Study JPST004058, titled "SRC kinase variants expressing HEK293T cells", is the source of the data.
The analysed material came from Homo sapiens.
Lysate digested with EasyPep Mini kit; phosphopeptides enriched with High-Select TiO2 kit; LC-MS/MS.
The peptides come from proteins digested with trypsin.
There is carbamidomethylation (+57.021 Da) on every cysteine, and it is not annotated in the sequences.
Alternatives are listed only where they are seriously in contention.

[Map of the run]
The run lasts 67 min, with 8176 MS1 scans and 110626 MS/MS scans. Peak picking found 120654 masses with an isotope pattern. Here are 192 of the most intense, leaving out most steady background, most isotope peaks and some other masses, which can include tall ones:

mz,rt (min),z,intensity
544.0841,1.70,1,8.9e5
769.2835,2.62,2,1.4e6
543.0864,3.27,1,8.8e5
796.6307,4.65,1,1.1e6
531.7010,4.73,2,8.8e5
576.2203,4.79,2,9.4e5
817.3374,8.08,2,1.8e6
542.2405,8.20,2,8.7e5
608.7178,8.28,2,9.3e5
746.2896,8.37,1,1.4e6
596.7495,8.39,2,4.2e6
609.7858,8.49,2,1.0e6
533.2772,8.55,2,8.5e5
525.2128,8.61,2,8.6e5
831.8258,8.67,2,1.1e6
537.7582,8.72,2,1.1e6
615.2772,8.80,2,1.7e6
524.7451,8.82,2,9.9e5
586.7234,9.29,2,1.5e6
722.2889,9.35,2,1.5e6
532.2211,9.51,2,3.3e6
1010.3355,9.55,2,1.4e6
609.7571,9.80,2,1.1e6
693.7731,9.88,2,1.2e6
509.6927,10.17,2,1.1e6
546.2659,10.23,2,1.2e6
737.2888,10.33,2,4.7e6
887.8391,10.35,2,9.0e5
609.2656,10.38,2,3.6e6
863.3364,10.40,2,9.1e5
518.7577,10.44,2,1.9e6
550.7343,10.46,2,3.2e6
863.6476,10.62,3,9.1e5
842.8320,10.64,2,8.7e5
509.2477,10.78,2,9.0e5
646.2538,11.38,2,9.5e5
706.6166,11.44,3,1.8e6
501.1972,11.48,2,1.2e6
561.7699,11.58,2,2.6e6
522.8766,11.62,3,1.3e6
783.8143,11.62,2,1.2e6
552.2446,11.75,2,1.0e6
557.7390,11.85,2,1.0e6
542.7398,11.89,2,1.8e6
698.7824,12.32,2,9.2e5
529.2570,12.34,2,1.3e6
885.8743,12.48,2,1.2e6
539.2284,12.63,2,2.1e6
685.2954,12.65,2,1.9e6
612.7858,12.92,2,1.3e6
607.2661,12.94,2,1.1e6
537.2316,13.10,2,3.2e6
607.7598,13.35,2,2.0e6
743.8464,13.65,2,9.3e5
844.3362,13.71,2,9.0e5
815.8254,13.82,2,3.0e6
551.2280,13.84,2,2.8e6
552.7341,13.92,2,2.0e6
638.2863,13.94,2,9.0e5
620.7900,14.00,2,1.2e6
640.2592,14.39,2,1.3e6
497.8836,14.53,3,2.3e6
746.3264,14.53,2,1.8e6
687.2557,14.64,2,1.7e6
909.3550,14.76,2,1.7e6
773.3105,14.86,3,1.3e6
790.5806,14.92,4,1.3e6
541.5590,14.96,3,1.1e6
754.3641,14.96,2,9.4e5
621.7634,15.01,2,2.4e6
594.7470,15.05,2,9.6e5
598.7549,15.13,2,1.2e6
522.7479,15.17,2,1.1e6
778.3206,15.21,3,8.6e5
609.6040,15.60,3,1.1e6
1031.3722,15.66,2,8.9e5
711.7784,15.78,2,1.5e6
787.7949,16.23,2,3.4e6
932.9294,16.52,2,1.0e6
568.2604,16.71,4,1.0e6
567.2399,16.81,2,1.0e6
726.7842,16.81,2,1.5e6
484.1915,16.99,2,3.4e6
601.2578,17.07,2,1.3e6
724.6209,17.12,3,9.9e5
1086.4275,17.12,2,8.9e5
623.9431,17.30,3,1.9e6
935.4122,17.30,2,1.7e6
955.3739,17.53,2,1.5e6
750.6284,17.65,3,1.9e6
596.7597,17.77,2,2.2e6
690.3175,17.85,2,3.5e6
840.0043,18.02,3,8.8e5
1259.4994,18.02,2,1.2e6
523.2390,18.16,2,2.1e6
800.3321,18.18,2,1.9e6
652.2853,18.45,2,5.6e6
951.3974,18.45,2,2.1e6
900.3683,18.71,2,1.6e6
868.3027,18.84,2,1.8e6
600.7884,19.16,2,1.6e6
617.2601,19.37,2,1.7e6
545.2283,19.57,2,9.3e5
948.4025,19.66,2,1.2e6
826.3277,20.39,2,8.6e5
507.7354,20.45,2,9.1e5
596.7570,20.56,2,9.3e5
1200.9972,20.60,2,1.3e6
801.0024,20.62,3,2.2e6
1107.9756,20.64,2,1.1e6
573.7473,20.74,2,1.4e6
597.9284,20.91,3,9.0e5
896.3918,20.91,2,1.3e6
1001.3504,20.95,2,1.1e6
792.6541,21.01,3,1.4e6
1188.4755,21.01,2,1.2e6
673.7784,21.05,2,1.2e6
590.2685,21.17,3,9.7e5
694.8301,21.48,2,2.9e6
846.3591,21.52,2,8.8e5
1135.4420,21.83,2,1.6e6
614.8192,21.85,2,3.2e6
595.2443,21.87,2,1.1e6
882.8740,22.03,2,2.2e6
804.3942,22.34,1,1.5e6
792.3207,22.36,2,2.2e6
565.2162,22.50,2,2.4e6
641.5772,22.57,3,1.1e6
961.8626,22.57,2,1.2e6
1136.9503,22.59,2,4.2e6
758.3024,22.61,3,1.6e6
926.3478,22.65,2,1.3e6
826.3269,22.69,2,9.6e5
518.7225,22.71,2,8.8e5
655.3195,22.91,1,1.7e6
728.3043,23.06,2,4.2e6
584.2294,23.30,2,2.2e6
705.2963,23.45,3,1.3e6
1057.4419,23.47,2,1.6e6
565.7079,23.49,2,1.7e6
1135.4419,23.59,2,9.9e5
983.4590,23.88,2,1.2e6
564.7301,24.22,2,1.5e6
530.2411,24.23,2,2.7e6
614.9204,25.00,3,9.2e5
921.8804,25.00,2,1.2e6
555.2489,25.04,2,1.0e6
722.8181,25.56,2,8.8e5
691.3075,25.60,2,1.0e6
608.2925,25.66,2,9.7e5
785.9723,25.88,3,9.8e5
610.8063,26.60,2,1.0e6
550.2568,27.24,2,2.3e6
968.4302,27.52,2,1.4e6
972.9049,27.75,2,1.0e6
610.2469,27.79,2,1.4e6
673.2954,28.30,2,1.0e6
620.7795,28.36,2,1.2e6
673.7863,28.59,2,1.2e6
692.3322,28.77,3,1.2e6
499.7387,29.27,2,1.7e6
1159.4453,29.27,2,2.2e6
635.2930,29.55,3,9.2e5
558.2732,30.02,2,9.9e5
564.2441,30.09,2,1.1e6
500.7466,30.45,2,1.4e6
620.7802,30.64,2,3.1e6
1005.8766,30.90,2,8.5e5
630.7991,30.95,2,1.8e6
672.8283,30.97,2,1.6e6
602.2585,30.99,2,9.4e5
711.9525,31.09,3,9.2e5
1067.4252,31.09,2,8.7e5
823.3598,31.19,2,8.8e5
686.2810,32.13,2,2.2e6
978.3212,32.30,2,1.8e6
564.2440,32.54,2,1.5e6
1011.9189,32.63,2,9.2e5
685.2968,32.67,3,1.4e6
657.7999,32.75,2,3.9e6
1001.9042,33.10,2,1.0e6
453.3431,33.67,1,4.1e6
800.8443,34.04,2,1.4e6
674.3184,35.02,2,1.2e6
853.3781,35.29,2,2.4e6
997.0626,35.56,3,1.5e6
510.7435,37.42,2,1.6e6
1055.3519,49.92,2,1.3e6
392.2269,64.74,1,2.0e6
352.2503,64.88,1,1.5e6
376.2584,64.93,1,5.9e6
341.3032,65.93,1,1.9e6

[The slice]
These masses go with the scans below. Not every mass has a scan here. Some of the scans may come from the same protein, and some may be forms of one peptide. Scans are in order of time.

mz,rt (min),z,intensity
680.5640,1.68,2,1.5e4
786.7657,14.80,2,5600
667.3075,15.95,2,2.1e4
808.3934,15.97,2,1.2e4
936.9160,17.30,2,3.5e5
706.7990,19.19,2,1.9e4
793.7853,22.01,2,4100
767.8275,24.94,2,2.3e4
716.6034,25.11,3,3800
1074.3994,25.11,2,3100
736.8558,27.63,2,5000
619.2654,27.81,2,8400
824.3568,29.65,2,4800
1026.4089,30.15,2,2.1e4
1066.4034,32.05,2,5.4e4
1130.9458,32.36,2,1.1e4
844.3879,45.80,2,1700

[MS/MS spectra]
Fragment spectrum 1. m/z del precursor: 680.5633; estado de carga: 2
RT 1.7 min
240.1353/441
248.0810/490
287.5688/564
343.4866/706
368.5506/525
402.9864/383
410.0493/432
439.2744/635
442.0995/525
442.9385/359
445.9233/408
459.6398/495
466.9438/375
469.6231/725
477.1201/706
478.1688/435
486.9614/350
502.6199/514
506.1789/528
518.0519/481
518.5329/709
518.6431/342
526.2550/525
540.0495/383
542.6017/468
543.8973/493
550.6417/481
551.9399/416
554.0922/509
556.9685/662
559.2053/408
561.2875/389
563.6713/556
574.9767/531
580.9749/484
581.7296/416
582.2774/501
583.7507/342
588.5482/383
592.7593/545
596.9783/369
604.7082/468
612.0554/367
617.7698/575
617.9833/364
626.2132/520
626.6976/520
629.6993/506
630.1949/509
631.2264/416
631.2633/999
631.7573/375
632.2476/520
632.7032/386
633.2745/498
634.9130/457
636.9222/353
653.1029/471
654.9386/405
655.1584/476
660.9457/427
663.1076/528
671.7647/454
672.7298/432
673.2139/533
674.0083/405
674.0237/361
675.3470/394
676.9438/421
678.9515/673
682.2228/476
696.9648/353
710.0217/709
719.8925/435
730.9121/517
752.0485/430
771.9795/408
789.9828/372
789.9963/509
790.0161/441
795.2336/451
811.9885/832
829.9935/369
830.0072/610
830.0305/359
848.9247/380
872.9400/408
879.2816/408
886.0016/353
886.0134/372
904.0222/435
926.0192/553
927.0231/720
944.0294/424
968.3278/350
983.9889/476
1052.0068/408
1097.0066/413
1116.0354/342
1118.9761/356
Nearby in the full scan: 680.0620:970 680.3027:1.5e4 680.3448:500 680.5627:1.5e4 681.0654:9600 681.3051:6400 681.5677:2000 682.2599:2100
Fragment ions: no assignments
Assignment: unidentified

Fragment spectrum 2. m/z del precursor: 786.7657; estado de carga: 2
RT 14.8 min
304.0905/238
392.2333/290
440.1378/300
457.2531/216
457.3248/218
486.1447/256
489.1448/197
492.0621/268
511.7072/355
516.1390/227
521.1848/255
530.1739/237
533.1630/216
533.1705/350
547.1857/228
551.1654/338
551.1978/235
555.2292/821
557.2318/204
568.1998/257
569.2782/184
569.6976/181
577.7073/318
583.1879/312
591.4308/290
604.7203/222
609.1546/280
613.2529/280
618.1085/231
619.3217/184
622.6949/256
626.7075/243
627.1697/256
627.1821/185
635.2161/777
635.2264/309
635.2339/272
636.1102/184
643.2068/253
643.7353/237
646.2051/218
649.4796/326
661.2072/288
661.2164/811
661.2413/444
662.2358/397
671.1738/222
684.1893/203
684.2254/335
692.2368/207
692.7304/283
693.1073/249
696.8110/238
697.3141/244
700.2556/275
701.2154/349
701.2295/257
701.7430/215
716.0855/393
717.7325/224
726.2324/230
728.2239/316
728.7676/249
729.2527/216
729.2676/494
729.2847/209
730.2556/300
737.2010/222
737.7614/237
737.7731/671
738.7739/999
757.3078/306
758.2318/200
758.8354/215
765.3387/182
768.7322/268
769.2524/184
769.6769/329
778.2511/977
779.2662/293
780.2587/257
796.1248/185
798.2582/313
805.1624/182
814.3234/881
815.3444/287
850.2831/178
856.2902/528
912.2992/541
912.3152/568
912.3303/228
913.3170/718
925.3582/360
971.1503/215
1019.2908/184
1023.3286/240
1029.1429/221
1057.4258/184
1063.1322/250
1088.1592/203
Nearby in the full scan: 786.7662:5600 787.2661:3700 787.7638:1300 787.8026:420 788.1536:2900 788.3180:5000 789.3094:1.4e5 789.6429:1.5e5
Fragment ions: y5 (555.2292) | y6 +Y(+79.97) (798.2582) | y8 +GG (912.2992) | y10^2+ +NQ (577.7073) | y11^2+ +D (635.2161) | y13^2+ +GM (729.2527) | b3 +DGM (304.0905) | b5 +DN (533.1630) | b6 +Q (661.2164) | y5-H3PO4 (457.2531) | y6-H2O (780.2587) | y7-H3PO4 (757.3078) | y8-H3PO4 (814.3234) | y9-NH3 (1023.3286) | y11-NH3^2+ (626.7075) | y12-NH3^2+ (692.2368) | b5-NH3 (516.1390) | b6-H2O (643.2068) | b7-NH3 (701.2154) | b8-NH3 (758.2318) | prec-H3PO4^2+ (737.7731) | prec-NH3^2+ (778.2511)
Assignment: DGMDNQGGY(+79.97)GS(+79.97)VGR
Confidence: 99%

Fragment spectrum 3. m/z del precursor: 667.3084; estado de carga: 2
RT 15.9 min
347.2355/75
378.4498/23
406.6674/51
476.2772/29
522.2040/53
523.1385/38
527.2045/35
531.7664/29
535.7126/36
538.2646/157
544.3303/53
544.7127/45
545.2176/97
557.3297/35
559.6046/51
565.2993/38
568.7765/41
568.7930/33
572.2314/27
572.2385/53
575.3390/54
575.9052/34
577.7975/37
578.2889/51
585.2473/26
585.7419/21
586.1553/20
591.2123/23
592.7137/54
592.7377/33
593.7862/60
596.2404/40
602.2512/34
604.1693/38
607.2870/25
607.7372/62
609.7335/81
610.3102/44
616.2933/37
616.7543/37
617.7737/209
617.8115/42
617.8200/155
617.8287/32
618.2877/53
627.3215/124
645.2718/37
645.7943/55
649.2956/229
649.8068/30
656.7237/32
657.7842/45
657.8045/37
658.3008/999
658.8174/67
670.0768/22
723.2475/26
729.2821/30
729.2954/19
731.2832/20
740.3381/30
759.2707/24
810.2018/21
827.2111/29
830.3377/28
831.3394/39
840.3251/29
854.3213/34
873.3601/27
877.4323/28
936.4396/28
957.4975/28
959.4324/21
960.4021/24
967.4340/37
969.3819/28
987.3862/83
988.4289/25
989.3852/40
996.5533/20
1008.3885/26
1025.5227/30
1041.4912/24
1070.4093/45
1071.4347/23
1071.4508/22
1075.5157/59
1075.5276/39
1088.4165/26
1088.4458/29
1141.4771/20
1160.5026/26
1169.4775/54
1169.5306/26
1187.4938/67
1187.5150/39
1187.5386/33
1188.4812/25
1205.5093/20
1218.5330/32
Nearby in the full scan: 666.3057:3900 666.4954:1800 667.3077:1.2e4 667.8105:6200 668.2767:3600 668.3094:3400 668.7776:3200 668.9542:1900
Fragment ions: y3 +TVK (347.2355) | y4 +E (476.2772) | y5 +V (575.3390) | y8 +TY(+79.97)R (1075.5157) | y8^2+ (538.2646) | b5 (759.2707) | b7 +VE (987.3862) | b8 +T (1088.4165) | b8^2+ (544.7127) | b9 +V (1187.4938) | y5-H2O (557.3297) | y9-NH3 (1187.5386) | y9-H2O^2+ (593.7862) | b6-H2O (840.3251) | b7-H2O (969.3819) | b8-H2O (1070.4093) | b8-H2O^2+ (535.7126) | b9-H2O (1169.4775) | b9-H2O^2+ (585.2473) | b9-NH3^2+ (585.7419) | prec-H2O^2+ (658.3008)
Assignment: EETY(+79.97)RVETVK
Confidence: 98%

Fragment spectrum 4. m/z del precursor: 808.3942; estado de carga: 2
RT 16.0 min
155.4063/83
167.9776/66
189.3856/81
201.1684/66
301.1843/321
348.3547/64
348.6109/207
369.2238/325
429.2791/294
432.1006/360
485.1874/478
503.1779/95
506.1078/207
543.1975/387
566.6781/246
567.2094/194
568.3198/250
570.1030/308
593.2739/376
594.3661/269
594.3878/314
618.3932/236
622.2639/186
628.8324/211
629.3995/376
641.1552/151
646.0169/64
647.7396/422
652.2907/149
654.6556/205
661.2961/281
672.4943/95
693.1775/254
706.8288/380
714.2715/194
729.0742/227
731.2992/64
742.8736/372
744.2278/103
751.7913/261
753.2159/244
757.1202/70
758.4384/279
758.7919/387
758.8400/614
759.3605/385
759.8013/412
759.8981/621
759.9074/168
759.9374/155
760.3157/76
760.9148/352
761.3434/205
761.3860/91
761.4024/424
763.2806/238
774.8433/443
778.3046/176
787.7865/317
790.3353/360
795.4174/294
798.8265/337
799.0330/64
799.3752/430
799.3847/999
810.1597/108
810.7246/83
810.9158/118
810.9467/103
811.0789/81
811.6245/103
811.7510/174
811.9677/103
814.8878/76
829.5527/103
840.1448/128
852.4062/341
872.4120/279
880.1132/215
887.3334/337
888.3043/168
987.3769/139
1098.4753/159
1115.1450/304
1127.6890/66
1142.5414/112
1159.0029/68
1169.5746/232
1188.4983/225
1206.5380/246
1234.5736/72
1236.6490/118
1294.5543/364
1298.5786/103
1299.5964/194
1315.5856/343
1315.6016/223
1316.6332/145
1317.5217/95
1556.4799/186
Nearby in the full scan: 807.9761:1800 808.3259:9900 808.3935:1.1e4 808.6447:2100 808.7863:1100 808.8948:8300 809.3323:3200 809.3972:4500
Against scan 3, the neutral mass is about 282.17 Da heavier. Shared peaks include that scan's b7. Moved by the same mass: scan 3's y3 to 629.3995 (y6 here), y4 to 758.4384 (y7 here).
Fragment ions: y3 +PGK (301.1843) | y4 +K (429.2791) | y6 +TV (629.3995) | y7 +E (758.4384) | y10^2+ +Y(+79.97)RV (628.8324) | b7 (987.3769) | b10 +TVK (1315.5856) | b11^2+ +P (706.8288) | b7-H2O^2+ (485.1874) | b10-NH3 (1298.5786) | prec-H2O^2+ (799.3847)
Assignment: EETY(+79.97)RVETVKPGK
Confidence: 95%

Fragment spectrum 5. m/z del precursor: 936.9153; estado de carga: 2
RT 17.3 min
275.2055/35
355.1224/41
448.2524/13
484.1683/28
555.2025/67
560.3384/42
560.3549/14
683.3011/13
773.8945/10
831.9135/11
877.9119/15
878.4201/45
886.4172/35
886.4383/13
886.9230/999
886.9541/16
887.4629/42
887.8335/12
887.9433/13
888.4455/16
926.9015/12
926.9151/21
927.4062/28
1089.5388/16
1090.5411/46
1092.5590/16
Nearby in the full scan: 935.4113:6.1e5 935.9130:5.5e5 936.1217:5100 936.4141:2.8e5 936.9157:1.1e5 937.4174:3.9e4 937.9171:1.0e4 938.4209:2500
Fragment ions: y2 +KK (275.2055) | y10 (1092.5590) | b5-H3PO4 (555.2025) | b6-H3PO4 (683.3011)
Assignment: HS(+79.97)CSTKTQSSLDADKK
Confidence: 25%
Also possible: HSCS(+79.97)TKTQSSLDADKK 20%; HSCST(+79.97)KTQSSLDADKK 10%
The fragments leave the site open.

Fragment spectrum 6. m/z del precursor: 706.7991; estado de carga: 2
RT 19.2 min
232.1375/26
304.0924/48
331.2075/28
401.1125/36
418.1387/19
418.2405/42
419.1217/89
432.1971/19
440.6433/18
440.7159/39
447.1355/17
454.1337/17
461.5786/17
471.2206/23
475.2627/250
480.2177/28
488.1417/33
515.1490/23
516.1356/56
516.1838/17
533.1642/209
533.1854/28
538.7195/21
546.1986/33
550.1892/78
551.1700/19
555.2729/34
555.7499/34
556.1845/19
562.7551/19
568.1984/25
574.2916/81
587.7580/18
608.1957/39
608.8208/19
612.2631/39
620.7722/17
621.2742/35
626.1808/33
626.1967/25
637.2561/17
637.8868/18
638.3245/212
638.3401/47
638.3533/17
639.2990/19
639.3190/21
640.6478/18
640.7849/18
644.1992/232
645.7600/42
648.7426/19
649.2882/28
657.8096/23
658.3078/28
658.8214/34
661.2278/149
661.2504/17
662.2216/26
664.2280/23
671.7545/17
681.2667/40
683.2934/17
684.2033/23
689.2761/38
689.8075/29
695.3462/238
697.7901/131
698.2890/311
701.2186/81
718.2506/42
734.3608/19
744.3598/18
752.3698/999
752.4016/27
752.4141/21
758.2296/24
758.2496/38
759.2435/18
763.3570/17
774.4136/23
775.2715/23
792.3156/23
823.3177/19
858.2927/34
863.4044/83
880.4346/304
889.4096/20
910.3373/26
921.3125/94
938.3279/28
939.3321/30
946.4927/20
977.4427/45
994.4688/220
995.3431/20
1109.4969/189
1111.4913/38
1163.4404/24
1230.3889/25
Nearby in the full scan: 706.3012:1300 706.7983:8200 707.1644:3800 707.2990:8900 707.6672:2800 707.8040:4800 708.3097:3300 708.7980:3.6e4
Against scan 2, the neutral mass is about 159.93 Da lighter. Recurring here: scan 2's b3, b5 and b6. Moved by the same mass, divided by the ion's charge: that scan's y6 to 638.3245, y8 to 752.3698, y13^2+ to 649.2882.
Fragment ions: y2 +GR (232.1375) | y3 +V (331.2075) | y4 +S (418.2405) | y5 +G (475.2627) | y6 +Y (638.3245) | y7 +G (695.3462) | y8 +G (752.3698) | y9 +Q (880.4346) | y9^2+ (440.7159) | y10 +N (994.4688) | y11 +D (1109.4969) | y12^2+ +M (620.7722) | y13^2+ +G (649.2882) | b3 +DGM (304.0924) | b4 +D (419.1217) | b5 +N (533.1642) | b6 +Q (661.2278) | b7 +G (718.2506) | b8 +G (775.2715) | b9 +Y (938.3279) | b10 +G (995.3431) | y8-H2O (734.3608) | y9-NH3 (863.4044) | y9-NH3^2+ (432.1971) | y10-NH3 (977.4427) | y12-NH3^2+ (612.2631) | b4-H2O (401.1125) | b5-H2O (515.1490) | b5-NH3 (516.1356) | b6-NH3 (644.1992) | b7-NH3 (701.2186) | b8-NH3 (758.2496) | b9-NH3 (921.3125) | b12-H2O (1163.4404) | a9 (910.3373) | prec-H2O^2+ (697.7901) | prec-NH3^2+ (698.2890) | internal GMDN (418.1387) | b9 isotope (939.3321)
Assignment: DGMDNQGGYGSVGR
Confidence: 99%

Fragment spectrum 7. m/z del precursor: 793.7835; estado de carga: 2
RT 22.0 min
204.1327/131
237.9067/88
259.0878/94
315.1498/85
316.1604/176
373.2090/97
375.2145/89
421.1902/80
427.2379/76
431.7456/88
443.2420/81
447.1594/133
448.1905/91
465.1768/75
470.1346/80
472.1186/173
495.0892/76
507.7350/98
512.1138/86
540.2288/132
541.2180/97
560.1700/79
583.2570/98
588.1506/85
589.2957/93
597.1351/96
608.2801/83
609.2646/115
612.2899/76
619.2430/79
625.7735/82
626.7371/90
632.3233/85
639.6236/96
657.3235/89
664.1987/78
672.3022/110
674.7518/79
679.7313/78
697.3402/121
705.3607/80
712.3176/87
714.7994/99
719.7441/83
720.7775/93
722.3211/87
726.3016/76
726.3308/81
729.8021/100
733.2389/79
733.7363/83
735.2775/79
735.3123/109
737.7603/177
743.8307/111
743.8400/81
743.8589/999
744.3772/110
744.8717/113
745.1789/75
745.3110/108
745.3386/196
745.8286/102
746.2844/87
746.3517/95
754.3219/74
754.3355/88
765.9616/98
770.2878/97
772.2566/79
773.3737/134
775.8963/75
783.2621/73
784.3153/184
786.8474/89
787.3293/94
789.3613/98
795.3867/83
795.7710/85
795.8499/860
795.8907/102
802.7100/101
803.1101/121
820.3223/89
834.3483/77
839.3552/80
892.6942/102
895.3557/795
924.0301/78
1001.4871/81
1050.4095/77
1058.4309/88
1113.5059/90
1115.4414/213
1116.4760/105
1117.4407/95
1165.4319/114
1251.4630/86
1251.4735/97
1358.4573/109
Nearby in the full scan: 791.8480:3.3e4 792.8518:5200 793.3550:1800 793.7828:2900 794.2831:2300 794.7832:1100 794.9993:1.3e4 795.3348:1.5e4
Fragment ions: y5 (609.2646) | y8 +GND (895.3557) | y9 +Y (1058.4309) | y10 +G (1115.4414) | y11 +Y(+79.97) (1358.4573) | y11^2+ (679.7313) | b3 +NNY(+79.97) (472.1186) | y7-H2O (820.3223) | b4-NH3 (512.1138)
Assignment: NNY(+79.97)GYGNDGFDDR
Confidence: 50%

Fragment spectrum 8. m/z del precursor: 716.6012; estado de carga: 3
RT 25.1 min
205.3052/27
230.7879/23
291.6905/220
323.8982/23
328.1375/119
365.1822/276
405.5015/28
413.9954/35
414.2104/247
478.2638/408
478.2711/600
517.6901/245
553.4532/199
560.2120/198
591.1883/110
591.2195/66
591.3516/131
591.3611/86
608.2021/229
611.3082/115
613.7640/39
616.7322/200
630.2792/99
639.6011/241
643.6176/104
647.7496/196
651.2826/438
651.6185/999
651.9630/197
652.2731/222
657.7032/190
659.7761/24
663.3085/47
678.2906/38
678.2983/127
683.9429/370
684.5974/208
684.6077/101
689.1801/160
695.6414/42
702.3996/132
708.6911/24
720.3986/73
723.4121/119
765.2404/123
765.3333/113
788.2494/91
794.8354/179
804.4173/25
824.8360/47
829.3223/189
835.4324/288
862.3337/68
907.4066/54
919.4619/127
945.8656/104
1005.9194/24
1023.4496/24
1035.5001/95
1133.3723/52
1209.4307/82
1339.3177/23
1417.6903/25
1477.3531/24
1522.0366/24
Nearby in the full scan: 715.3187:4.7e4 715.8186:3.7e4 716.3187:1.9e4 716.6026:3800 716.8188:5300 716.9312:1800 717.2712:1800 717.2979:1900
Fragment ions: y3 +AM(+15.99)K (365.1822) | y4 +I (478.2711) | y5 +I (591.3516) | y6 +E (720.3986) | y7 +D (835.4324) | b5 (678.2906) | b7-H3PO4 (862.3337) | b9-H3PO4^2+ (517.6901) | b10-H3PO4^2+ (608.2021) | prec-H3PO4^3+ (683.9429)
Assignment: NDREYDS(+79.97)GDT(+79.97)DEIIAM(+15.99)K
Confidence: 85%
Also possible: NDREY(+79.97)DS(+79.97)GDTDEIIAM(+15.99)K 10%
The fragments leave the site open.

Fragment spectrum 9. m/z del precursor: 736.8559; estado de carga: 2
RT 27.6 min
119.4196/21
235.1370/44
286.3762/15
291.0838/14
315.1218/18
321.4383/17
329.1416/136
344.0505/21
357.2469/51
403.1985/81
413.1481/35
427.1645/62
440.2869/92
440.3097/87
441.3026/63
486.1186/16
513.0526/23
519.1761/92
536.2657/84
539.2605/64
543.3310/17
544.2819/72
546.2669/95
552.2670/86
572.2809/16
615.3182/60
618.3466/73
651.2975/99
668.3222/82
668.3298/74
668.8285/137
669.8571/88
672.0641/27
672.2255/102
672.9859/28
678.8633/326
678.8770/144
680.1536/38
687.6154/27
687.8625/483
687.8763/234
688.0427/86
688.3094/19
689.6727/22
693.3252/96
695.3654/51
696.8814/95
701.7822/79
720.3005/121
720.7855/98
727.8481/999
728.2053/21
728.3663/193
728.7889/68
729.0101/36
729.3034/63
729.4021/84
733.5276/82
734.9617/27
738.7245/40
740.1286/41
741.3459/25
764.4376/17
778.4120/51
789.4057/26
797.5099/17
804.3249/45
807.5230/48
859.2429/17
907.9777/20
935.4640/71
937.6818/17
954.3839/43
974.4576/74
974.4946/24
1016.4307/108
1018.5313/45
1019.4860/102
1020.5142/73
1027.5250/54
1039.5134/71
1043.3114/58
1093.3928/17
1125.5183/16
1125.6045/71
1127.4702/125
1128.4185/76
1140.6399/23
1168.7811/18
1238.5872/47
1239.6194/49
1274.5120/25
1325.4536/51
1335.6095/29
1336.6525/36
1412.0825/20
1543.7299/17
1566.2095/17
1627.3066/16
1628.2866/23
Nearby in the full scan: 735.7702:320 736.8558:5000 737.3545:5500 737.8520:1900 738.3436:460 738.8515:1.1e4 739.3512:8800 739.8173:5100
Fragment ions: y3 +PIK (357.2469) | y9 (1125.5183) | y10 +I (1238.5872) | y11^2+ +P (668.3222) | b6 (693.3252) | b8 +LE (935.4640) | y4-H3PO4 (440.2869) | y9-H3PO4 (1027.5250) | b5-H2O (546.2669) | prec-H3PO4^2+ (687.8625) | prec-H2O^2+ (727.8481)
Assignment: HPISEELET(+79.97)PIK
Confidence: 99%

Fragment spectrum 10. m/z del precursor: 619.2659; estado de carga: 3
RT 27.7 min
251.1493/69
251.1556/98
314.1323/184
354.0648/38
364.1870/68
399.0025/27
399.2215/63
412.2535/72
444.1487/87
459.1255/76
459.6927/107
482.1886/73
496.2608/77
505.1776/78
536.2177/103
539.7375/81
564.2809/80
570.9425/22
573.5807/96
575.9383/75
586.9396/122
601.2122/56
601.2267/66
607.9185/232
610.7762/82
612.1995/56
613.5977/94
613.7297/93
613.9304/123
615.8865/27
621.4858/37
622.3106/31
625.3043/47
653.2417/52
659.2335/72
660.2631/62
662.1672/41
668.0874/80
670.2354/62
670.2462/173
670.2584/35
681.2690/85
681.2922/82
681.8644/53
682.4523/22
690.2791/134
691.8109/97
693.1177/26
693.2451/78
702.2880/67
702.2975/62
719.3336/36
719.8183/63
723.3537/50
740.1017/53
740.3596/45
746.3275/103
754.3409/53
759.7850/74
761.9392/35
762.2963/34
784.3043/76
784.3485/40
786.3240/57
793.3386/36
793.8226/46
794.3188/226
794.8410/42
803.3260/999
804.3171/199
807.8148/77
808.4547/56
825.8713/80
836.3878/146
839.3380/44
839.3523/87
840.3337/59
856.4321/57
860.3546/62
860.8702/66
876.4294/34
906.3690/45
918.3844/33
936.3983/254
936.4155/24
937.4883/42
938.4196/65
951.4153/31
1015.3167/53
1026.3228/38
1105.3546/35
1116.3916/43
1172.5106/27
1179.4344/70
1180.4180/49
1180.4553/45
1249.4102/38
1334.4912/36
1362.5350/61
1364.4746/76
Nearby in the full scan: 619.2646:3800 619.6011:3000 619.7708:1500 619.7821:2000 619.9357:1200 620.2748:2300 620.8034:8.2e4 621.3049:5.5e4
Fragment ions: y5 (702.2880) | y6 +H (839.3380) | y7 +P (936.3983) | y8 +Y(+79.97) (1179.4344) | y10^2+ +SL (690.2791) | y12^2+ +PE (803.3260) | y13^3+ +L (573.5807) | b2 +HL (251.1493) | b5 +PES (564.2809) | y7-H2O (918.3844) | y7-H2O^2+ (459.6927) | y10-NH3 (1362.5350) | y10-H2O^2+ (681.2690) | y12-H2O^2+ (794.3188) | prec-NH3^3+ (613.5977) | internal TY(+79.97)N (459.1255) | internal PESLY(+79.97) (670.2462) | internal PHTY(+79.97)N (693.2451) | prec-NH3^3+ isotope (613.9304)
Assignment: HLPESLY(+79.97)PHTY(+79.97)NPK
Confidence: 98%

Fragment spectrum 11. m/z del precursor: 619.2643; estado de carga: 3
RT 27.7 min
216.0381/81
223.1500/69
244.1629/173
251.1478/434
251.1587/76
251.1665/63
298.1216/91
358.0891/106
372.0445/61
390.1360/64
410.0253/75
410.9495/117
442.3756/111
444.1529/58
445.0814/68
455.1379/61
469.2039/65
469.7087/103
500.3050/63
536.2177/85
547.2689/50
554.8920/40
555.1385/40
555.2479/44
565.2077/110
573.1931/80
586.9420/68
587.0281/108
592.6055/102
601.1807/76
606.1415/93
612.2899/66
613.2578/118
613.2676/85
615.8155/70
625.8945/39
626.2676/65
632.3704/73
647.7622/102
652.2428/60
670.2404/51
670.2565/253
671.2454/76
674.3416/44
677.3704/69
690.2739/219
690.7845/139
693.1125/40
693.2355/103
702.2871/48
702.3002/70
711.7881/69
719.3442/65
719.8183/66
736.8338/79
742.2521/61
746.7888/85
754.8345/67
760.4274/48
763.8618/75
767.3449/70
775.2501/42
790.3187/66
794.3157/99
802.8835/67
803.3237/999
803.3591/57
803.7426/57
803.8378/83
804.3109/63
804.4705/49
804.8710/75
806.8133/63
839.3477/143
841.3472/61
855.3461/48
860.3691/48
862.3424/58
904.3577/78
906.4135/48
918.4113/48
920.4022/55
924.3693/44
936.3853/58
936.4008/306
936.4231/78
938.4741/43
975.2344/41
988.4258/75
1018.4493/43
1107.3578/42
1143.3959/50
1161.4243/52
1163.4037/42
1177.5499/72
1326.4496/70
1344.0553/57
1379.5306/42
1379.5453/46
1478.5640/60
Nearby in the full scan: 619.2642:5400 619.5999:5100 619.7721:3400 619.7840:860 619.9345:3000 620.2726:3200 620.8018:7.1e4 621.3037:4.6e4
The same precursor as scan 10 and at about the same time. Recurring here: that scan's b2, y5, y6, y7, y10^2+ and y12^2+.
Fragment ions: y2 +PK (244.1629) | y5 +TY(+79.97)N (702.2871) | y6 +H (839.3477) | y7 +P (936.4008) | y10 +SLY(+79.97) (1379.5453) | y10^2+ (690.2739) | y12^2+ +PE (803.3237) | b2 +HL (251.1478) | b6 (677.3704) | b7 +Y(+79.97) (920.4022) | b12^2+ (806.8133) | b13^2+ +P (855.3461) | y8-H2O (1161.4243) | y12-H2O^2+ (794.3157) | prec-H2O^3+ (613.2578) | internal SLY(+79.97) (444.1529) | internal ESLY(+79.97) (573.1931) | internal PHTY(+79.97)N (693.2355)
Assignment: HLPESLY(+79.97)PHTY(+79.97)NPK
Confidence: 99%

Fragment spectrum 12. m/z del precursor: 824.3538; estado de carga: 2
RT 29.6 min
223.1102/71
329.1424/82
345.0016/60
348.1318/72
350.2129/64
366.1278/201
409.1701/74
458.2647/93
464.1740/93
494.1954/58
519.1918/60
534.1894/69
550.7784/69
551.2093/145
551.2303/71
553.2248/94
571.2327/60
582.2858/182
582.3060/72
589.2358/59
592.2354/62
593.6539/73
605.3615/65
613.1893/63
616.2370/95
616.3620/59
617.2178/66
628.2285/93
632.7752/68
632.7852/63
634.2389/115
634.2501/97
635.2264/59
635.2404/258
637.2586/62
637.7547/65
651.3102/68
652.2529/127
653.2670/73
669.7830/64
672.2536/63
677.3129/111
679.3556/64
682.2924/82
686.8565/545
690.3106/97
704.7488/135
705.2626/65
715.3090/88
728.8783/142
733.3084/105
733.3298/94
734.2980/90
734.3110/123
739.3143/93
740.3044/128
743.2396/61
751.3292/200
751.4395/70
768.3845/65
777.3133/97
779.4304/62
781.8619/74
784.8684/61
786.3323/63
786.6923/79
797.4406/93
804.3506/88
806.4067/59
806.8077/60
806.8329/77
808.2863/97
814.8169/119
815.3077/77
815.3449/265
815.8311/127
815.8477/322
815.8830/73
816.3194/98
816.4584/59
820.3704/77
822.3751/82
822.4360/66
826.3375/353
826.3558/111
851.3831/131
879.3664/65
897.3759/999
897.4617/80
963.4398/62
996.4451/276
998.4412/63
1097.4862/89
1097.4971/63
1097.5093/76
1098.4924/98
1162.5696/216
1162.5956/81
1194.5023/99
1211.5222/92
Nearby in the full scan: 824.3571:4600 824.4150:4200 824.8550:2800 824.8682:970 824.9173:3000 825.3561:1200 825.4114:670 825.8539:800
Fragment ions: y4 (592.2354) | y5 +F (739.3143) | y6 +S (826.3375) | y7 +A (897.3759) | y8 +V (996.4451) | y9 +T (1097.4862) | y10 +N (1211.5222) | b3 +SYD (366.1278) | b5 +AN (551.2093) | b6 +T (652.2529) | b7 +V (751.3292) | b8 +A (822.3751) | y7-H2O (879.3664) | y10-NH3 (1194.5023) | y11-H2O^2+ (632.7852) | y12-H2O^2+ (690.3106) | b5-NH3 (534.1894) | b6-H2O (634.2501) | b6-NH3 (635.2264) | b7-H2O (733.3084) | b7-NH3 (734.2980) | b8-H2O (804.3506) | a2 (223.1102) | prec-H2O^2+ (815.3449) | prec-NH3^2+ (815.8311) | internal YDAN (464.1740) | prec-H2O^2+ isotope (815.8477) | y9 isotope (1098.4924)
Assignment: SYDANTVASFY(+79.97)TTK
Confidence: 99%

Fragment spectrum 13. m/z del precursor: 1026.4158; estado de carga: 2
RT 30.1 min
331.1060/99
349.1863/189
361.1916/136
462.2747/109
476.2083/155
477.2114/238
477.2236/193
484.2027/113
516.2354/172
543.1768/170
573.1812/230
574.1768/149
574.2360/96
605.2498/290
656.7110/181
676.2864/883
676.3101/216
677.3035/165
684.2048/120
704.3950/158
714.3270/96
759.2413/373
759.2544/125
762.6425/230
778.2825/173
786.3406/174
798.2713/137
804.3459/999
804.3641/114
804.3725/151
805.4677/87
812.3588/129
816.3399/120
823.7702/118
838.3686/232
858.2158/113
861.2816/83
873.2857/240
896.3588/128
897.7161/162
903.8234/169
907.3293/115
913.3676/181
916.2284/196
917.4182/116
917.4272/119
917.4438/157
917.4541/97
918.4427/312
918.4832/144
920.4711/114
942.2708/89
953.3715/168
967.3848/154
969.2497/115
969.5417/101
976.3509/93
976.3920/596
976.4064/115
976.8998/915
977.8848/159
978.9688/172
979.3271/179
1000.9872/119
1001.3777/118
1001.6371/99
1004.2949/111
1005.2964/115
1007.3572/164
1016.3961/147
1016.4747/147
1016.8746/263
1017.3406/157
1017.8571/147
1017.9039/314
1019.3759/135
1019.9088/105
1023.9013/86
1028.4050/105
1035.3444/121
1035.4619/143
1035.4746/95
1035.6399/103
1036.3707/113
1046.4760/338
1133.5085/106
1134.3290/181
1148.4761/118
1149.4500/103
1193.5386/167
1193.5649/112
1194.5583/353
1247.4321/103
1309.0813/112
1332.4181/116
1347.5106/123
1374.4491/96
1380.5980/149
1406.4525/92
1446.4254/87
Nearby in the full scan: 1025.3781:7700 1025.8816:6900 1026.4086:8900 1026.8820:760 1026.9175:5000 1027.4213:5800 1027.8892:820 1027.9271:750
Fragment ions: y3 +AMK (349.1863) | y4 +I (462.2747) | y6 +EI (704.3950) | y8 +TD (920.4711) | b6 (873.2857) | b8 +SG (1017.3406) | b16^2+ (953.3715) | prec-NH3^2+ (1017.9039)
Assignment: NDREY(+79.97)DSGDTDEIIAMK
Confidence: 80%
Also possible: NDREYDS(+79.97)GDTDEIIAMK 5%
The fragments leave the site open.

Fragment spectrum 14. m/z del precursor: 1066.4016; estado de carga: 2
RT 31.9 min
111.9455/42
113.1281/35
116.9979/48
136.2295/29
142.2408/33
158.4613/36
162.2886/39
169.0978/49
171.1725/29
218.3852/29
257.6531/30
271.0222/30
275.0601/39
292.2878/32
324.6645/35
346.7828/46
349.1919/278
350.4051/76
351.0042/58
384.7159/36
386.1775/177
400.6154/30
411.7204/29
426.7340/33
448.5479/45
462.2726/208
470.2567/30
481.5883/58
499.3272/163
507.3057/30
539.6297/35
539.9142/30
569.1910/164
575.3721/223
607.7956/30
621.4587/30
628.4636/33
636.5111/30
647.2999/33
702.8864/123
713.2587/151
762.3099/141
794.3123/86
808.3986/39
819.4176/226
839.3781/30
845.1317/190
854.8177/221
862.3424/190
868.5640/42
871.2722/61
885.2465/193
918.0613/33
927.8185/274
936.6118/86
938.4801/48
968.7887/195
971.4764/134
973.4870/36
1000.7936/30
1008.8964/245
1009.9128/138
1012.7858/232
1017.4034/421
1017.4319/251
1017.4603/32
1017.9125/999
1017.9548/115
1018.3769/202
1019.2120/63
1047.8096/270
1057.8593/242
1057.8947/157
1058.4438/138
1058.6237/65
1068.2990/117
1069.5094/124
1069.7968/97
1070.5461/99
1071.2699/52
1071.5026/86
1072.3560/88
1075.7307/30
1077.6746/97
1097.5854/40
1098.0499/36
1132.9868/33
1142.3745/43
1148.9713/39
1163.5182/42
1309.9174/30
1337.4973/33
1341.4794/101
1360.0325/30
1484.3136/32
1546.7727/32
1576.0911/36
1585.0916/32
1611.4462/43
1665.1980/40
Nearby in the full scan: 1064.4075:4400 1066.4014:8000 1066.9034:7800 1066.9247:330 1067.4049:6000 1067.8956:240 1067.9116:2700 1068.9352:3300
Fragment ions: y3 +AMK (349.1919) | y4 +I (462.2726) | y7 +DEI (819.4176) | b3 +NDR (386.1775) | b15^2+ (927.8185) | prec-H3PO4^2+ (1017.4034) | prec-NH3^2+ (1057.8947) | prec-H3PO4^2+ isotope (1017.9125)
Assignment: NDREY(+79.97)DS(+79.97)GDTDEIIAMK
Confidence: 50%
Also possible: NDREY(+79.97)DSGDT(+79.97)DEIIAMK 25%; NDREYDS(+79.97)GDT(+79.97)DEIIAMK 10%
The fragments leave the site open.

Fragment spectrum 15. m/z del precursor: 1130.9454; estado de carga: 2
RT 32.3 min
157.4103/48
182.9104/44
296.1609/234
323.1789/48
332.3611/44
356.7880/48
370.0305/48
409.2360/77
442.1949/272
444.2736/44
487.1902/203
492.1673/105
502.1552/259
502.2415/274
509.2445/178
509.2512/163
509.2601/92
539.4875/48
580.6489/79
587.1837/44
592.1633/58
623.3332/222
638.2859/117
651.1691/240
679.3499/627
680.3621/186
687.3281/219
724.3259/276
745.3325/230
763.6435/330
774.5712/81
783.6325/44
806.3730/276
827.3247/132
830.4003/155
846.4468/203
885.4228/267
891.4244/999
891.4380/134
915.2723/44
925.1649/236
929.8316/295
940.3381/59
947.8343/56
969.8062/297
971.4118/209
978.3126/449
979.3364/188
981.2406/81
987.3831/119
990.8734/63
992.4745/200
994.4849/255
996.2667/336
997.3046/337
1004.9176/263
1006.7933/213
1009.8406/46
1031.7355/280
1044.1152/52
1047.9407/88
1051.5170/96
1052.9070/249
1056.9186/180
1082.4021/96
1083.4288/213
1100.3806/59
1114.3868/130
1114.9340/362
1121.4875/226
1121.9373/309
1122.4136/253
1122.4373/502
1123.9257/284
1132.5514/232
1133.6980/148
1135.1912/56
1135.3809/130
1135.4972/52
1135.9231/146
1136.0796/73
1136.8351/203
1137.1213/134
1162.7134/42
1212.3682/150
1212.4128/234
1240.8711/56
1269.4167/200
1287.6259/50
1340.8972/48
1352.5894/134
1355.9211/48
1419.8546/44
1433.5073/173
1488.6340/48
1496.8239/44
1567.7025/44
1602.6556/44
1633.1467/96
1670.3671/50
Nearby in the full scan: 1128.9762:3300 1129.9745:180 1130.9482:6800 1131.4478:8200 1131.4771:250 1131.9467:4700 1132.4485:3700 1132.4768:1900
Fragment ions: y5 (509.2445) | y7 +GL (679.3499) | y9 +PD (891.4380) | y10 +T (992.4745) | b11 (1212.3682) | b12 +G (1269.4167) | y21-NH3^2+ (1056.9186) | prec-H2O^2+ (1121.9373) | prec-NH3^2+ (1122.4373)
Assignment: MGMGNNY(+79.97)SGGYGTPDGLGGYGR
Confidence: 20%
Also possible: MGMGNNYS(+79.97)GGYGTPDGLGGYGR 20%; MGMGNNYSGGY(+79.97)GTPDGLGGYGR 15%
The fragments leave the site open.

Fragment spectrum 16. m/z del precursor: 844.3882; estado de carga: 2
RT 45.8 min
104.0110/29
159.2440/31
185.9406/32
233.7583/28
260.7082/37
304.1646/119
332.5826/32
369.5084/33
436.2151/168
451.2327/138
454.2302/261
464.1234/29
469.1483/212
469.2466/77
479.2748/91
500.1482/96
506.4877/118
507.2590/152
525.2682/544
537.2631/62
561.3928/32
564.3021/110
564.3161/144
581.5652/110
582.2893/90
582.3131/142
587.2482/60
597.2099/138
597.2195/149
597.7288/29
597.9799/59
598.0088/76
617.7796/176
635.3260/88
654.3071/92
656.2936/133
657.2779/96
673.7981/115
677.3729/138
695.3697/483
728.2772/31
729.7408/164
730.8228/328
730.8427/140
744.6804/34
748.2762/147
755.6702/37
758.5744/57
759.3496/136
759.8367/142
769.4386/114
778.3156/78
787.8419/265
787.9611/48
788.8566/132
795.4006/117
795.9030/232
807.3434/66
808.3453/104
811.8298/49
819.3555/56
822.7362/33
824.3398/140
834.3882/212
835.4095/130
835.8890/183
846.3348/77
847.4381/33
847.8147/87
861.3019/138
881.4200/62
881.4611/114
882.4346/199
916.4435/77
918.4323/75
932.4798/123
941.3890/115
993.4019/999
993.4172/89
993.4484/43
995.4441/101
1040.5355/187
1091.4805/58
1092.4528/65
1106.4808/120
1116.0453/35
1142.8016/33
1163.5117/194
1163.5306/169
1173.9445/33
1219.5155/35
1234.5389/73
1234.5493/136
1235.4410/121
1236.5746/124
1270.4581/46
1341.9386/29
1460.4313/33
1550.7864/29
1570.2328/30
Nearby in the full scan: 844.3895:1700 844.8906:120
Fragment ions: y2 +ER (304.1646) | y3 +F (451.2327) | y4 +L (564.3161) | y5 +Y(+79.97) (807.3434) | y7 +GE (993.4019) | y8 +L (1106.4808) | y9 +G (1163.5117) | y10 +A (1234.5493) | y10^2+ (617.7796) | y12^2+ +PE (730.8228) | y13^2+ +G (759.3496) | y14^2+ +G (787.8419) | b5 (454.2302) | b6 +A (525.2682) | b7 +G (582.2893) | b8 +L (695.3697) | b10 +GE (881.4200) | y11-NH3^2+ (673.7981) | b5-H2O (436.2151) | b6-H2O (507.2590) | b8-H2O (677.3729) | b12-H2O (1219.5155) | prec-H3PO4^2+ (795.4006) | prec-NH3^2+ (835.8890)
Assignment: LGGPEAGLGEY(+79.97)LFER
Confidence: 99%

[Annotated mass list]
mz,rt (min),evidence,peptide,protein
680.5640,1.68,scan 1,not assigned,-
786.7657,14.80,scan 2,DGMDNQGGY(+79.97)GS(+79.97)VGR,HNRNPH3
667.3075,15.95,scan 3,EETY(+79.97)RVETVK,NOL8
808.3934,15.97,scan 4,EETY(+79.97)RVETVKPGK,NOL8
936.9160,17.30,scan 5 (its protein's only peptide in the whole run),HS(+79.97)CSTKTQSSLDADKK (only a guess),"SOCS5, if the peptide is right (rests on one peptide)"
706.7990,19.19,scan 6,DGMDNQGGYGSVGR,HNRNPH3
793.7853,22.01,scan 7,NNY(+79.97)GYGNDGFDDR (uncertain),"HNRNPH3, if the peptide is right"
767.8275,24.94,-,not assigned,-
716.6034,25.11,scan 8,NDREYDS(+79.97)GDT(+79.97)DEIIAM(+15.99)K (site uncertain),NOL8
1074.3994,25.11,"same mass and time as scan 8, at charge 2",NDREYDS(+79.97)GDT(+79.97)DEIIAM(+15.99)K (site uncertain),NOL8
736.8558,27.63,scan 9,HPISEELET(+79.97)PIK,TOPBP1
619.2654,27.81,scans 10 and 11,HLPESLY(+79.97)PHTY(+79.97)NPK,TOPBP1
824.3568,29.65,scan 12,SYDANTVASFY(+79.97)TTK,CHD9
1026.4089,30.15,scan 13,NDREY(+79.97)DSGDTDEIIAMK (site uncertain),NOL8
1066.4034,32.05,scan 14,NDREY(+79.97)DS(+79.97)GDTDEIIAMK (site uncertain),NOL8
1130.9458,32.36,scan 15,MGMGNNY(+79.97)SGGYGTPDGLGGYGR (only a guess),"HNRNPH3, if the peptide is right"
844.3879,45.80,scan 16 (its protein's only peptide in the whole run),LGGPEAGLGEY(+79.97)LFER,FTL (rests on one peptide)

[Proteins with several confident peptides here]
- Scans 3, 4, 8, 13 and 14: 3 peptides of Nucleolar protein 8 (NOL8, Q76FK4). These scans cover residues 372-388 and 1058-1070 of its 1167 residues.
- Scans 9, 10 and 11: 2 peptides of DNA topoisomerase 2-binding protein 1 (TOPBP1, Q92547). These scans cover residues 983-996 and 1213-1224 of its 1522 residues.